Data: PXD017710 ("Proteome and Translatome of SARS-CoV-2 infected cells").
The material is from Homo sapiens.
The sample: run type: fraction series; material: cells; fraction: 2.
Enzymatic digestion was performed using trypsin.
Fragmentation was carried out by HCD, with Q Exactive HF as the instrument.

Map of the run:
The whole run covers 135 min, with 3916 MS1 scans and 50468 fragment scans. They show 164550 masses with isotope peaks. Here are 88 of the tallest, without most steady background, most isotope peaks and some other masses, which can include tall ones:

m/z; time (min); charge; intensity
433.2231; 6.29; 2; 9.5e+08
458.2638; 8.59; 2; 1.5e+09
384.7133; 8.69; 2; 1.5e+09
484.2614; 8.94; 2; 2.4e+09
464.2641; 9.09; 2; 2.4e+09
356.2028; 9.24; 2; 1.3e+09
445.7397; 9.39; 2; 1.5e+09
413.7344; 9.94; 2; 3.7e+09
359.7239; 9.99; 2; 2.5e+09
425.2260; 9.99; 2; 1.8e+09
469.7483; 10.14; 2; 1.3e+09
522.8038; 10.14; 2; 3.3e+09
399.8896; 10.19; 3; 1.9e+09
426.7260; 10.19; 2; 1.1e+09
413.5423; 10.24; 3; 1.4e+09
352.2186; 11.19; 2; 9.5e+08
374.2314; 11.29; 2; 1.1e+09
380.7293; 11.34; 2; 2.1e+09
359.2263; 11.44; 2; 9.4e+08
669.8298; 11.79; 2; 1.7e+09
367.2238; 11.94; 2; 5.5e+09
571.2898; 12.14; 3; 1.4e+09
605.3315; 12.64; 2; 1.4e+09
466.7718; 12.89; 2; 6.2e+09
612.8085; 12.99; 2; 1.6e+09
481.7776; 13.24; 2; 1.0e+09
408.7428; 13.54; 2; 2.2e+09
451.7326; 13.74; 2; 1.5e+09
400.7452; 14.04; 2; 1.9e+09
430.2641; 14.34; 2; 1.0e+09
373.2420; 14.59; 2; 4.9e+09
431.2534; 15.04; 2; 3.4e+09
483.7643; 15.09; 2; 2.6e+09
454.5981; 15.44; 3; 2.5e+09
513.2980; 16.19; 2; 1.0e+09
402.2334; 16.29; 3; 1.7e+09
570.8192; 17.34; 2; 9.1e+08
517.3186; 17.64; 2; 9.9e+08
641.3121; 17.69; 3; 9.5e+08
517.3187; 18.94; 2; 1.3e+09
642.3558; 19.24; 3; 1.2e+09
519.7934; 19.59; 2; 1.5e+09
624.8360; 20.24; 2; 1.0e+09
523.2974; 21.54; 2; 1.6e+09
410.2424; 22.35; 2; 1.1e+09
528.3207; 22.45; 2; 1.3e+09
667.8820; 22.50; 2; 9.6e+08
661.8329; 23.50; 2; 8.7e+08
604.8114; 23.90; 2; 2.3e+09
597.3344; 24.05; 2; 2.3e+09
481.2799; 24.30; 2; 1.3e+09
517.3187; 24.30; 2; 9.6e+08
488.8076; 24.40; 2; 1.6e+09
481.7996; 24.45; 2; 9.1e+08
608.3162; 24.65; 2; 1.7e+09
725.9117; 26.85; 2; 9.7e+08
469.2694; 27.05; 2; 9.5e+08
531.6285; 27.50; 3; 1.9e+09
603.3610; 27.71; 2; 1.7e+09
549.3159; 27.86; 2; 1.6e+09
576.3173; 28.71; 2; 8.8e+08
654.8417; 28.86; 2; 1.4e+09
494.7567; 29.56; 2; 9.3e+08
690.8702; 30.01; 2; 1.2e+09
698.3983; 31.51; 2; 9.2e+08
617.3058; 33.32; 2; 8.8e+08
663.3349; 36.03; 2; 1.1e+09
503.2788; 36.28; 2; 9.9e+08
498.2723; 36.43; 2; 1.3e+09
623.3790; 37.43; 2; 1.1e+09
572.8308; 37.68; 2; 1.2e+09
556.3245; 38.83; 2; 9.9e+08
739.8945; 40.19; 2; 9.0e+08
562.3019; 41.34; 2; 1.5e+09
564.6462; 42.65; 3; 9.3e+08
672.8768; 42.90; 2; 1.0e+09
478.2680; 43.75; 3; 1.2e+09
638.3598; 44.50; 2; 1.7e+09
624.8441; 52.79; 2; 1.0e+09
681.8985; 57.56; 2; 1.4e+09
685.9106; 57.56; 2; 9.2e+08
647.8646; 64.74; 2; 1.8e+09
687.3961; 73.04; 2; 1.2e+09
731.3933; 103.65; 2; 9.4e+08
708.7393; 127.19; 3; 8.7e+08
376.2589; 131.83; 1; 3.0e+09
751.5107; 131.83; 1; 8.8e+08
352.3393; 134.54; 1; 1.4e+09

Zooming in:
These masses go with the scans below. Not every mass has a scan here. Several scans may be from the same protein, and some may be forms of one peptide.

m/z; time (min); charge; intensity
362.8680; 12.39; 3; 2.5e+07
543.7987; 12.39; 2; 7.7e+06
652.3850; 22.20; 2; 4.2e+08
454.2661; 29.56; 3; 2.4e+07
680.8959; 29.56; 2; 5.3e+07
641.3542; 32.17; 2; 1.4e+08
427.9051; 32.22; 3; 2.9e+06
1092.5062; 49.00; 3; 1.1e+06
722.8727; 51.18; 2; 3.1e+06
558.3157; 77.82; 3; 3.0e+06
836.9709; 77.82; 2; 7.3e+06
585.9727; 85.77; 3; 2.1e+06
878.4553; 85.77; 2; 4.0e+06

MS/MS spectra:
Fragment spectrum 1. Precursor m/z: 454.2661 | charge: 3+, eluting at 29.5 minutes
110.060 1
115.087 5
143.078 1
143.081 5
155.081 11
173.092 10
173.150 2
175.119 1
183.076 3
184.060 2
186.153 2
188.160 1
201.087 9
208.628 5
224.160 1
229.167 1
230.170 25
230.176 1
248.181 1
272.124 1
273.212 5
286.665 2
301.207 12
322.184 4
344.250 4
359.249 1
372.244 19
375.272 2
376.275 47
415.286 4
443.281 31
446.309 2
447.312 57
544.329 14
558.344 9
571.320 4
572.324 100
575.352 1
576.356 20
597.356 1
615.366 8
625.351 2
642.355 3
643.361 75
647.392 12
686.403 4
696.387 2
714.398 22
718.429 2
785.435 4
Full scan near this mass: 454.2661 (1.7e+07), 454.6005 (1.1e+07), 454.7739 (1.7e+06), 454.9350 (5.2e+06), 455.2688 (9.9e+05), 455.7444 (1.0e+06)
Annotated peaks: 115.087 int(AA-CO), 143.081 int(AA), 173.092 int(AE-CO), 183.076 int(AE-H2O), 201.087 int(AE), 224.160 y2++, 230.170 intact tag, 272.124 int(AAE), 273.212 a1, 301.207 b1, 344.250 a2, 359.249 y1-NH3, 372.244 b2, 376.275 y1, 415.286 a3, 443.281 b3, 447.312 y2, 544.329 a4, 558.344 y3-H2O, 572.324 b4, 576.356 y3, 615.366 a5, 625.351 b5-H2O, 643.361 b5, 647.392 y4, 686.403 a6, 696.387 b6-H2O, 714.398 b6, 718.429 y5, 785.435 b7
Likeliest peptide: (tmt)-AAAEAAAEAK(tmt)
Probability: 0.99
Source protein: Melanoma-associated antigen D2 (MAGED2, Q9UNF1)

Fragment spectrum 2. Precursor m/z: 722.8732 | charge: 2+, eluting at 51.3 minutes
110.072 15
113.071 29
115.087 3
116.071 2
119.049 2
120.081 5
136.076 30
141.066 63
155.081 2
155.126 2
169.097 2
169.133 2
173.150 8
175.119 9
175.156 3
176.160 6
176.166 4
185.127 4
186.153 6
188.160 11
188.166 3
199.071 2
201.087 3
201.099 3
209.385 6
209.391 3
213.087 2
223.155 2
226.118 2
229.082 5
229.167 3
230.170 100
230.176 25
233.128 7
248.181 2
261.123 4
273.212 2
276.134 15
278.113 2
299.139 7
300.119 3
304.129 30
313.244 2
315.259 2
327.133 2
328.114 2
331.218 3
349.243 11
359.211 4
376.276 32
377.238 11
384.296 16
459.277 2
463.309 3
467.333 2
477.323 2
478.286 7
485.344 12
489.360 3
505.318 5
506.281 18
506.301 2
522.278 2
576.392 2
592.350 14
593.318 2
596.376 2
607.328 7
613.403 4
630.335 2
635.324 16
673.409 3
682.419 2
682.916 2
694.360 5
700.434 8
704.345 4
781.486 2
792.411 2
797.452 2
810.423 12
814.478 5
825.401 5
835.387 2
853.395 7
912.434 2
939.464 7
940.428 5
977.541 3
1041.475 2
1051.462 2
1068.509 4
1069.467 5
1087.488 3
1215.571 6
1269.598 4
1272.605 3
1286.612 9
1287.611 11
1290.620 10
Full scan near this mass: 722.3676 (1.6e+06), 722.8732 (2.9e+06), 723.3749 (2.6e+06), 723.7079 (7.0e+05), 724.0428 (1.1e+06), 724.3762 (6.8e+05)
Annotated peaks: 120.081 immonium F, 230.170 intact tag, 349.243 a1, 376.276 y1, 377.238 b1, 478.286 a2, 505.318 y2, 506.281 b2, 592.350 y3, 607.328 a3, 635.324 b3, 704.345 b4-H2O, 792.411 y5-H2O, 810.423 y5, 825.401 a5, 835.387 b5-H2O, 853.395 b5, 912.434 a6, 939.464 y6, 940.428 b6, 1041.475 a7, 1051.462 b7-H2O, 1068.509 y7, 1069.467 b7
Likeliest peptide: (tmt)-FEESMSEK(tmt)
Probability: 0.99
Source protein: Golgi apparatus protein 1 (GLG1, Q92896)

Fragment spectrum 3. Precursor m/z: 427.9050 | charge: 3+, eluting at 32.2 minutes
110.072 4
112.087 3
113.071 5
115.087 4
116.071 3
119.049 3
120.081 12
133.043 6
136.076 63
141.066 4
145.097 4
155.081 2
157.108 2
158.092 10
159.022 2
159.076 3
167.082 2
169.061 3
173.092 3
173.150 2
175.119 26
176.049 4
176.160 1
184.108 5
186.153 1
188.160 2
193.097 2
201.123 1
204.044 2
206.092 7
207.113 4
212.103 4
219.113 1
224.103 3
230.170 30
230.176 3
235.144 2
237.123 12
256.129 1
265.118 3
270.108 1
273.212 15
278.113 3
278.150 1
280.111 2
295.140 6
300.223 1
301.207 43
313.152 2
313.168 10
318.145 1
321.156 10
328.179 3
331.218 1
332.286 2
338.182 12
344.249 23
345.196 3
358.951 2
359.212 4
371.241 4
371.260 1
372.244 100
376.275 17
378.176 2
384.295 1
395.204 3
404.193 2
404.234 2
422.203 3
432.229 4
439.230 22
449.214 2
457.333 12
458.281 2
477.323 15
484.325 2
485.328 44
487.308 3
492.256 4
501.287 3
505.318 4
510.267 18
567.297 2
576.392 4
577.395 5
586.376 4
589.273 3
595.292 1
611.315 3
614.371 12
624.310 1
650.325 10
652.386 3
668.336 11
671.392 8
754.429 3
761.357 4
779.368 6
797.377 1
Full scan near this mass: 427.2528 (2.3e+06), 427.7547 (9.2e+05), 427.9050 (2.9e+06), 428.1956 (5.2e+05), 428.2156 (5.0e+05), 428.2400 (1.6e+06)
Annotated peaks: 112.087 immonium R-NH3, 136.076 immonium Y, 141.066 int(GT-H2O), 145.097 int(TA-CO), 155.081 int(TA-H2O), 157.108 y1-H2O, 158.092 y1-NH3, 159.076 int(GT), 173.092 int(TA), 175.119 y1, 230.170 intact tag, 237.123 int(TY-CO), 265.118 int(TY), 273.212 a1, 301.207 b1, 321.156 y2-NH3, 338.182 y2, 344.249 a2, 372.244 b2, 422.203 y3-NH3, 439.230 y3, 457.333 a3, 485.328 b3, 492.256 y4-H2O, 510.267 y4, 586.376 a4, 611.315 y5, 614.371 b4, 650.325 y6-H2O, 668.336 y6, 671.392 b5, 754.429 b6-H2O, 779.368 y7-H2O, 797.377 y7
Likeliest peptide: (tmt)-AALEGTATYR
Probability: 0.99
Source protein: Heme-binding protein 1 (HEBP1, Q9NRV9)

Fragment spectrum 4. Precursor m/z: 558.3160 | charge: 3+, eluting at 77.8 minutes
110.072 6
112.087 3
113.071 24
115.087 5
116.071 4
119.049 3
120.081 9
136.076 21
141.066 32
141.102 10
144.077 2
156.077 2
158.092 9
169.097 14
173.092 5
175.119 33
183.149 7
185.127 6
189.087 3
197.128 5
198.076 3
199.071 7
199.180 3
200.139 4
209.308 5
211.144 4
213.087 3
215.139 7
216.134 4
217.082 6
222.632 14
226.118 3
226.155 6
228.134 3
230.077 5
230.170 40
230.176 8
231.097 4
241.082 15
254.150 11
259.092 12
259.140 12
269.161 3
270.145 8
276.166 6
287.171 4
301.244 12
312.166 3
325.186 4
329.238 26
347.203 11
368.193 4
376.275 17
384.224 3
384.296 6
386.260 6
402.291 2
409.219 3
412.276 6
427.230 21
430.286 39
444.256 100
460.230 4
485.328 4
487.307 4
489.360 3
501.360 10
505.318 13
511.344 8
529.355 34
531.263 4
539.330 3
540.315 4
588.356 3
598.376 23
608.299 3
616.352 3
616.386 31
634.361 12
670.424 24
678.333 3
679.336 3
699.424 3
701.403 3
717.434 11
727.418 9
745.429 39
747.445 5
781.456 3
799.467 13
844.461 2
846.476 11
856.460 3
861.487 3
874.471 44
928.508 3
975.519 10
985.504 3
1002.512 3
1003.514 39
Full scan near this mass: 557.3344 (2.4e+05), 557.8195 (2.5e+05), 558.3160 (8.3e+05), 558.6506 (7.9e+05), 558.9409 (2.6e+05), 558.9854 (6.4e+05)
Annotated peaks: 112.087 immonium R-NH3, 141.102 int(PA-CO), 158.092 y1-NH3, 169.097 int(PA), 173.092 int(AT), 175.119 y1, 183.149 int(LP-CO), 189.087 int(SE-CO), 199.071 int(SE-H2O), 211.144 int(LP), 217.082 int(SE), 222.632 y4++, 230.170 intact tag, 231.097 int(EE-CO), 241.082 int(EE-H2O), 259.092 int(EE), 259.140 y2-NH3, 270.145 int(PAT), 276.166 y2, 301.244 a1, 329.238 b1, 347.203 y3, 402.291 a2, 412.276 b2-H2O, 427.230 y4-NH3, 430.286 b2, 444.256 y4, 501.360 a3, 511.344 b3-H2O, 529.355 b3, 539.330 y5-H2O, 540.315 y5-NH3, 598.376 b4-H2O, 616.386 b4, 670.424 y6, 717.434 a5, 727.418 b5-H2O, 745.429 b5, 781.456 y7-H2O, 799.467 y7, 846.476 a6, 856.460 b6-H2O, 874.471 b6, 928.508 y8, 975.519 a7, 985.504 b7-H2O, 1003.514 b7
Likeliest peptide: (tmt)-VTVSEEEILPATR
Probability: 0.99
Source protein: Beta/gamma crystallin domain-containing protein 1 (CRYBG1, Q9Y4K1)

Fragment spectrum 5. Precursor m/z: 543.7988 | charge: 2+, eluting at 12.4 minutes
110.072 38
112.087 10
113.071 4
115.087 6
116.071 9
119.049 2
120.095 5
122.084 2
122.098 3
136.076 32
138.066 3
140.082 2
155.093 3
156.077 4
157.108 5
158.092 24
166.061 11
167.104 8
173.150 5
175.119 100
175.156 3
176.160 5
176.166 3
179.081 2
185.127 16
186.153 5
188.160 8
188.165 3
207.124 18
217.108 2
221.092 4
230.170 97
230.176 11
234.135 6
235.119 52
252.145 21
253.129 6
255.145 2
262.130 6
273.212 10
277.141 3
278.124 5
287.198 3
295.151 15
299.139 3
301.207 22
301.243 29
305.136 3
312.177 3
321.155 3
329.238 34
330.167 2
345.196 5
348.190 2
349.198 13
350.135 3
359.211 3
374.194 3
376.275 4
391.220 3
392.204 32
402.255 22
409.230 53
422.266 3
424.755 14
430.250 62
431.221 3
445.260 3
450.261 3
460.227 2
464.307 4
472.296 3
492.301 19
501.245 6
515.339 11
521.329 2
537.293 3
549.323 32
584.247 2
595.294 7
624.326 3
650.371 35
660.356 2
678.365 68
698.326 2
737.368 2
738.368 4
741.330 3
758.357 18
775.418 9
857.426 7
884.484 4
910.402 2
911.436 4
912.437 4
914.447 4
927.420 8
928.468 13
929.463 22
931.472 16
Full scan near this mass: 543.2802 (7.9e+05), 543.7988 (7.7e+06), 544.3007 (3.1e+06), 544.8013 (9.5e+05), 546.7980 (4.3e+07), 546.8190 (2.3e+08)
Annotated peaks: 110.072 immonium H, 112.087 immonium R-NH3, 136.076 immonium Y, 157.108 y1-H2O, 158.092 y1-NH3, 175.119 y1, 207.124 int(PH-CO), 221.092 int(YG), 230.170 intact tag, 235.119 int(PH), 295.151 y2-NH3, 301.243 a1, 312.177 y2, 329.238 b1, 350.135 int(YGE), 391.220 y3-H2O, 392.204 y3-NH3, 409.230 y3, 464.307 a2, 492.301 b2, 521.329 a3, 549.323 b3, 595.294 y5, 650.371 a4, 660.356 b4-H2O, 678.365 b4, 741.330 y6-NH3, 758.357 y6, 775.418 b5
Likeliest peptide: (tmt)-VYGEPHR
Probability: 0.99
Source protein: Protein transport protein Sec24A (SEC24A, O95486)

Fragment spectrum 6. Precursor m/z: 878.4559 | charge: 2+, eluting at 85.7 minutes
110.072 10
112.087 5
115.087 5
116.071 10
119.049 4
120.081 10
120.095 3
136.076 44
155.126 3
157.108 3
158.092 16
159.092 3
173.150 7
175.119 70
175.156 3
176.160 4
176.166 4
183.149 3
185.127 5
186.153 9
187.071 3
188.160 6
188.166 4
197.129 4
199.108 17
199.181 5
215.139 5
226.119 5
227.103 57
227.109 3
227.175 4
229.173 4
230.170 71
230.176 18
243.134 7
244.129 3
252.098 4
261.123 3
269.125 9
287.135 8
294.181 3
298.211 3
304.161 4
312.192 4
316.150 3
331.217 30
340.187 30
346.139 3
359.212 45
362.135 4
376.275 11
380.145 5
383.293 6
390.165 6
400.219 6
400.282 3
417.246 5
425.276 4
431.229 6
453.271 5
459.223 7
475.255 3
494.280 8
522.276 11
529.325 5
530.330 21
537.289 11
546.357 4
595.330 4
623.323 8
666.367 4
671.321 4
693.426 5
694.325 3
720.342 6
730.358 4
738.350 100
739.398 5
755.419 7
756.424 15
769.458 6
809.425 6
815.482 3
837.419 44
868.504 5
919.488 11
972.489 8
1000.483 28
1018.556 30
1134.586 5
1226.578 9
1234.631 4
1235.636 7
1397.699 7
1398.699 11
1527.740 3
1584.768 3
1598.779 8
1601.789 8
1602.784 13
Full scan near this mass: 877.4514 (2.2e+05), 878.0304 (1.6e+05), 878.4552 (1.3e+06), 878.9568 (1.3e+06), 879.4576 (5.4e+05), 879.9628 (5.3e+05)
Annotated peaks: 112.087 immonium R-NH3, 136.076 immonium Y, 157.108 y1-H2O, 158.092 y1-NH3, 175.119 y1, 199.108 int(PE-CO), 199.181 int(II-CO), 215.139 int(EI-CO), 227.103 int(PE), 227.175 int(II), 230.170 intact tag, 243.134 int(EI), 261.123 int(YP), 287.135 y2-NH3, 304.161 y2, 316.150 int(TDV), 331.217 a1, 340.187 int(PEI), 359.212 b1, 362.135 int(YTD-H2O), 380.145 int(YTD), 390.165 int(YPE), 400.219 y3-NH3, 417.246 y3, 453.271 int(PEII), 494.280 a2, 522.276 b2, 530.330 y4, 595.330 a3, 623.323 b3, 720.342 b4-H2O, 738.350 b4, 739.398 y6-NH3, 756.424 y6, 809.425 a5, 837.419 b5, 919.488 y7, 972.489 a6, 1000.483 b6, 1018.556 y8, 1226.578 b8, 1234.631 y10, 1397.699 y11, 1398.699 y11 iso1
Likeliest peptide: (tmt)-EYTDVYPEIIER
Probability: 0.99
Source protein: Melanoma-associated antigen D2 (MAGED2, Q9UNF1) (or a close relative)

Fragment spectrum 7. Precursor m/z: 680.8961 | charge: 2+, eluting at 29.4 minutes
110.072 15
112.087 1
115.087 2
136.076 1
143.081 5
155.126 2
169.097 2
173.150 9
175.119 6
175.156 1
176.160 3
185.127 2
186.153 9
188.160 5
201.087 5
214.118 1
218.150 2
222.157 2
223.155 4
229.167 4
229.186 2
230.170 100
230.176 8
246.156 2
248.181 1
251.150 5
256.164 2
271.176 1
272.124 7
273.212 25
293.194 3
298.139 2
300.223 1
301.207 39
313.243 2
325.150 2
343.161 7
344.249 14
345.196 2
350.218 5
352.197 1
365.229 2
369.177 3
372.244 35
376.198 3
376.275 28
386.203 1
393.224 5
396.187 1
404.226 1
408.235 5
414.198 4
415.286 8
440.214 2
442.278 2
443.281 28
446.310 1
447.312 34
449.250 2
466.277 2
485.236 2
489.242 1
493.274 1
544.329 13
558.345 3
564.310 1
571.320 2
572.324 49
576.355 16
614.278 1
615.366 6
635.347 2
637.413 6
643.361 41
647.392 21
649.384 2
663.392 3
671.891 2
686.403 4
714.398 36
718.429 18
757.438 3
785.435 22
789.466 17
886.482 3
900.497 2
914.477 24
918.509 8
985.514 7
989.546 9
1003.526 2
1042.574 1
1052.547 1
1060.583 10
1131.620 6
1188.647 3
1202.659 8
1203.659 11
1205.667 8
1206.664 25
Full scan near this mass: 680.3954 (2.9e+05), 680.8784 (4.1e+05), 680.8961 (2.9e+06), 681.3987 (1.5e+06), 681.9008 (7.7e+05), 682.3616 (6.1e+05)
Same neutral mass as scan 1, at another charge and at about the same time. Shared peaks include scan 1's b5, b6, b7, y1, y2, y3, y4 and y5.
Annotated peaks: 115.087 int(AA-CO), 143.081 int(AA), 201.087 int(AE), 214.118 int(AAA), 230.170 intact tag, 272.124 int(AAE), 273.212 a1, 301.207 b1, 343.161 int(AAEA), 344.249 a2, 372.244 b2, 376.275 y1, 415.286 a3, 443.281 b3, 447.312 y2, 544.329 a4, 558.345 y3-H2O, 572.324 b4, 576.355 y3, 615.366 a5, 643.361 b5, 647.392 y4, 671.891 parent-H2O++, 686.403 a6, 714.398 b6, 718.429 y5, 757.438 a7, 785.435 b7, 789.466 y6, 886.482 a8, 900.497 y7-H2O, 914.477 b8, 918.509 y7, 985.514 b9, 989.546 y8, 1042.574 y9-H2O, 1060.583 y9
Likeliest peptide: (tmt)-AAAEAAAEAK(tmt)
Probability: 0.99
Source protein: Melanoma-associated antigen D2 (MAGED2, Q9UNF1)

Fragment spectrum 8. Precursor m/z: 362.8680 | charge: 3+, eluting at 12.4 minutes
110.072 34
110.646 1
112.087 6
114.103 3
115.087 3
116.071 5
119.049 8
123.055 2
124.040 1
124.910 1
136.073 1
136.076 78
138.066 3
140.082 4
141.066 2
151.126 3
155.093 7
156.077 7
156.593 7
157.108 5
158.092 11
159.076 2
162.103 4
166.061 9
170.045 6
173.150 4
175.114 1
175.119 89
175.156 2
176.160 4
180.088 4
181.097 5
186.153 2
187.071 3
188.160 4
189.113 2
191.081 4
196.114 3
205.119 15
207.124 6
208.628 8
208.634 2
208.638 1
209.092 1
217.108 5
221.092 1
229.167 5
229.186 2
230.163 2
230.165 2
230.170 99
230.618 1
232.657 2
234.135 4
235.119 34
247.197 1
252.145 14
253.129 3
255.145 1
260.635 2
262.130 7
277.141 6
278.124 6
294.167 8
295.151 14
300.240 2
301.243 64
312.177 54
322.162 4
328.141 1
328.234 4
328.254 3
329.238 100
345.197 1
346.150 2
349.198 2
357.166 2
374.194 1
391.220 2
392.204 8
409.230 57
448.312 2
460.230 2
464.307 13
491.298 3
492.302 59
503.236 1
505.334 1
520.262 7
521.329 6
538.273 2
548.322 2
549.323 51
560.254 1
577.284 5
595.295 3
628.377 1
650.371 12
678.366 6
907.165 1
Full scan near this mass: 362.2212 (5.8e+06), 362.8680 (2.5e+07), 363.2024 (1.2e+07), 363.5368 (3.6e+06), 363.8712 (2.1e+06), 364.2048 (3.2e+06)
Same neutral mass as scan 5, at another charge and at about the same time. The peaks in common include scan 5's b1, b2, b3, b4, y1, y2, y3 and y5.
Annotated peaks: 110.072 immonium H, 112.087 immonium R-NH3, 136.076 immonium Y, 156.593 y2++, 157.108 y1-H2O, 158.092 y1-NH3, 159.076 int(GE-CO), 175.119 y1, 187.071 int(GE), 205.119 y3++, 207.124 int(PH-CO), 221.092 int(YG), 230.170 intact tag, 235.119 int(PH), 260.635 y4-H2O++, 294.167 y2-H2O, 295.151 y2-NH3, 301.243 a1, 312.177 y2, 329.238 b1, 391.220 y3-H2O, 392.204 y3-NH3, 409.230 y3, 464.307 a2, 492.302 b2, 520.262 y4-H2O, 521.329 a3, 538.273 y4, 549.323 b3, 577.284 y5-H2O, 595.295 y5, 650.371 a4, 678.366 b4
Likeliest peptide: (tmt)-VYGEPHR
Probability: 0.99
Source protein: Protein transport protein Sec24A (SEC24A, O95486)

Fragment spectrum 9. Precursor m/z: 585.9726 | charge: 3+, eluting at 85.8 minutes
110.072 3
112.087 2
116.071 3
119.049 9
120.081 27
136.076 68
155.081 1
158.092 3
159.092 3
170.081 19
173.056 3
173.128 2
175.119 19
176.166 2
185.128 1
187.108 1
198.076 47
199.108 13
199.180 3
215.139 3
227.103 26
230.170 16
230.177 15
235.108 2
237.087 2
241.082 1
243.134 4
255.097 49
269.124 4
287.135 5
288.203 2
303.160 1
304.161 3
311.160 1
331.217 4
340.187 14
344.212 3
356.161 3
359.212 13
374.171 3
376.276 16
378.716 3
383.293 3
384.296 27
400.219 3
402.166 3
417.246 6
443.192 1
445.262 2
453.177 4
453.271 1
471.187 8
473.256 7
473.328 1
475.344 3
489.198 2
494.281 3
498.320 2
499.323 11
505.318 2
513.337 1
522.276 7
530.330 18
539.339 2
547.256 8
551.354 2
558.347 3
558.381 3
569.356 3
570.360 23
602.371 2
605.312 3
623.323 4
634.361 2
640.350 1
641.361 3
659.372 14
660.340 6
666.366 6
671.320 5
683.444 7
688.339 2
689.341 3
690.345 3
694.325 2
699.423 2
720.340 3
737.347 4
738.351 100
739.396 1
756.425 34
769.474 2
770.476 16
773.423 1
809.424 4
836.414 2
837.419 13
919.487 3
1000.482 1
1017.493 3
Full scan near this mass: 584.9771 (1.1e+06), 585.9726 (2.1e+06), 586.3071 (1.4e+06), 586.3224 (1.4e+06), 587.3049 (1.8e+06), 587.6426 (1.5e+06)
The same neutral mass as scan 6, at another charge and at about the same time. Shared peaks include that scan's b5, b6, y1, y2, y3, y4, y6 and y7.
Annotated peaks: 112.087 immonium R-NH3, 136.076 immonium Y, 158.092 y1-NH3, 175.119 y1, 199.108 int(PE-CO), 215.139 int(EI-CO), 227.103 int(PE), 230.170 intact tag, 243.134 int(EI), 287.135 y2-NH3, 304.161 y2, 331.217 a1, 340.187 int(PEI), 359.212 b1, 378.716 y6++, 400.219 y3-NH3, 417.246 y3, 453.271 int(PEII), 494.281 a2, 522.276 b2, 530.330 y4, 605.312 b3-H2O, 623.323 b3, 641.361 y5-H2O, 659.372 y5, 690.345 y11-H2O++, 720.340 b4-H2O, 738.351 b4, 739.396 y6-NH3, 756.425 y6, 809.424 a5, 837.419 b5, 919.487 y7, 1000.482 b6
Likeliest peptide: (tmt)-EYTDVYPEIIER
Probability: 0.99
Source protein: Melanoma-associated antigen D2 (MAGED2, Q9UNF1) (or a close relative)

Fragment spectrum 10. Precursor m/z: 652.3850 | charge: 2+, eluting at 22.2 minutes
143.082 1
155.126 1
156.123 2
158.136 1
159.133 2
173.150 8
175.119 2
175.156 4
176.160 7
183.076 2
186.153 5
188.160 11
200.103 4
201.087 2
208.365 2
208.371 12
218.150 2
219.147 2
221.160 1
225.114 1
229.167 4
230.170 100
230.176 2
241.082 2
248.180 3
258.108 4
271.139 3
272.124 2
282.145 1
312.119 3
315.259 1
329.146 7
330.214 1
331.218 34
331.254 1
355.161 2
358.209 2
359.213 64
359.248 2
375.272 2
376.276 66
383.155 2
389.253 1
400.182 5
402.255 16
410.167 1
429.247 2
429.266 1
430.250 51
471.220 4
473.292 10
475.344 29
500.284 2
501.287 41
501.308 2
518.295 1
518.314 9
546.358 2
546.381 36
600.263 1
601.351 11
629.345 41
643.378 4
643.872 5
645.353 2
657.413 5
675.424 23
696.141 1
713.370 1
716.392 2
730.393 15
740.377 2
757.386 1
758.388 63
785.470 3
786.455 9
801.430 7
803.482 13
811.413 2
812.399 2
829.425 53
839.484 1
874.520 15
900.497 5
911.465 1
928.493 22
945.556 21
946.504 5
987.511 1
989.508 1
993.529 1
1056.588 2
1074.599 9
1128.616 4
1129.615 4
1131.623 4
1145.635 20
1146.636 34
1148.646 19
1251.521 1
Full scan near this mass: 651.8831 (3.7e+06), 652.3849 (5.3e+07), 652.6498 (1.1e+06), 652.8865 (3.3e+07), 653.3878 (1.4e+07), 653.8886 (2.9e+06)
Annotated peaks: 143.082 int(AA), 183.076 int(EA-H2O), 200.103 int(AQ), 201.087 int(EA), 230.170 intact tag, 258.108 int(QE), 271.139 int(AAQ), 329.146 int(AQE), 331.218 a1, 359.213 b1, 359.248 y1-NH3, 376.276 y1, 400.182 int(AAQE), 402.255 a2, 429.247 y6-NH3++, 430.250 b2, 473.292 a3, 475.344 y2, 501.287 b3, 546.381 y3, 601.351 a4, 629.345 b4, 643.378 parent-H2O++, 643.872 parent-NH3++, 657.413 y4-H2O, 675.424 y4, 730.393 a5, 740.377 b5-H2O, 758.388 b5, 785.470 y5-H2O, 786.455 y5-NH3, 801.430 a6, 803.482 y5, 811.413 b6-H2O, 812.399 b6-NH3, 829.425 b6, 874.520 y6, 900.497 a7, 911.465 b7-NH3, 928.493 b7, 945.556 y7
Likeliest peptide: (tmt)-EAAQEAVK(tmt)
Probability: 0.99
Source protein: Heterogeneous nuclear ribonucleoprotein Q (SYNCRIP, O60506) (or a close relative)

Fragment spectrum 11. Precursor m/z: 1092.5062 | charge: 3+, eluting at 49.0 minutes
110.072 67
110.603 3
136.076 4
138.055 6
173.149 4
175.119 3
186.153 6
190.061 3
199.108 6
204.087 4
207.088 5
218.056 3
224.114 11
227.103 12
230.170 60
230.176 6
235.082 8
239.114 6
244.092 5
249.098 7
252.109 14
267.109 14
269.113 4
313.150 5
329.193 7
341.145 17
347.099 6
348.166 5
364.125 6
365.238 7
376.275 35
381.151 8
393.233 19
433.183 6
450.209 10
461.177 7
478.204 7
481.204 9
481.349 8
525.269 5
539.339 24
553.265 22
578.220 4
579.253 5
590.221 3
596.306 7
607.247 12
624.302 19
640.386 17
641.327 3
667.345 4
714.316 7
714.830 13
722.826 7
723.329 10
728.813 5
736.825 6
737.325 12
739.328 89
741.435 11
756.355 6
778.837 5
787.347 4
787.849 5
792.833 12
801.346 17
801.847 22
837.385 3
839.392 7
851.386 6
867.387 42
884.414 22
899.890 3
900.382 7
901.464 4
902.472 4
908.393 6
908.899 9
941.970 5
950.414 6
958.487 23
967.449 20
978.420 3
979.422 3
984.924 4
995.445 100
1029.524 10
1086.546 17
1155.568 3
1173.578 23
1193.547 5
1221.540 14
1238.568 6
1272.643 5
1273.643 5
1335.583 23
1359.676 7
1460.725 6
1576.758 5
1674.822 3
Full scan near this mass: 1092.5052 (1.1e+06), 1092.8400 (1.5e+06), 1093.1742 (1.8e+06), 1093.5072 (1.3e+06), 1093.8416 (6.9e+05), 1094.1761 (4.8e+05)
Annotated peaks: 110.072 immonium H, 136.076 immonium Y, 199.108 int(PE-CO), 224.114 int(NH-CO), 227.103 int(PE), 230.170 intact tag, 239.114 int(HE-CO), 244.092 int(DQ), 249.098 int(HE-H2O), 252.109 int(NH), 267.109 int(HE), 341.145 int(PEN), 347.099 int(C(cam)AD), 365.238 a1, 376.275 y1, 381.151 int(ENH), 393.233 b1, 478.204 int(PENH), 481.204 int(HEVD), 525.269 a2, 539.339 y2, 553.265 b2, 596.306 a3, 607.247 int(PENHE), 624.302 b3, 640.386 y3, 736.825 b10++, 739.328 b4, 741.435 y4, 792.833 b11-NH3++, 801.346 b11++, 801.847 b11++ iso1, 839.392 a5, 867.387 b5, 901.464 y5, 902.472 y5 iso1, 908.393 b13++, 908.899 b13++ iso1, 958.487 y6, 967.449 a6, 978.420 b6-NH3, 979.422 b6-NH3 iso1, 995.445 b6, 1029.524 y7, 1086.546 y8, 1155.568 y9-H2O, 1173.578 y9, 1193.547 a8, 1221.540 b8, 1272.643 y10, 1273.643 y10 iso1, 1335.583 b9, 1359.676 y11, 1460.725 y12, 1674.822 y14
Likeliest peptide: (tmt)-YC(cam)ADQQPENHEVDTSVSGAGC(cam)TTYK(tmt)
Probability: 0.99
Source protein: RAB7A-interacting MON1-CCZ1 complex subunit 1 (RIMOC1, A6NDU8)

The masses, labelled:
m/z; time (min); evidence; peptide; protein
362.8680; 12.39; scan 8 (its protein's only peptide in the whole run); (tmt)-VYGEPHR; SEC24A (rests on one peptide)
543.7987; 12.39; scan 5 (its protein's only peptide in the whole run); (tmt)-VYGEPHR; SEC24A (rests on one peptide)
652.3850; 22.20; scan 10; (tmt)-EAAQEAVK(tmt); SYNCRIP (or a close relative)
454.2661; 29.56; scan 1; (tmt)-AAAEAAAEAK(tmt); MAGED2
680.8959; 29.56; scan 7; (tmt)-AAAEAAAEAK(tmt); MAGED2
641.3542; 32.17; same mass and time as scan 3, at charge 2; (tmt)-AALEGTATYR; HEBP1
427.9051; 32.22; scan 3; (tmt)-AALEGTATYR; HEBP1
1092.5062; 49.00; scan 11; (tmt)-YC(cam)ADQQPENHEVDTSVSGAGC(cam)TTYK(tmt); RIMOC1
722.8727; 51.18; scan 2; (tmt)-FEESMSEK(tmt); GLG1
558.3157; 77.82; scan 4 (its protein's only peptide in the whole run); (tmt)-VTVSEEEILPATR; CRYBG1 (rests on one peptide)
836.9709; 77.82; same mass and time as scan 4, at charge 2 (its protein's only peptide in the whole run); (tmt)-VTVSEEEILPATR; CRYBG1 (rests on one peptide)
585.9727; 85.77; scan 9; (tmt)-EYTDVYPEIIER; MAGED2 (or a close relative)
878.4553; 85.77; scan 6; (tmt)-EYTDVYPEIIER; MAGED2 (or a close relative)

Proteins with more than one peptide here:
- Scans 1, 6, 7 and 9: 2 peptides of Melanoma-associated antigen D2 (MAGED2, Q9UNF1). These scans cover residues 312-323 and 485-494 of its 606 residues. 1 of the peptides could also come from a close relative.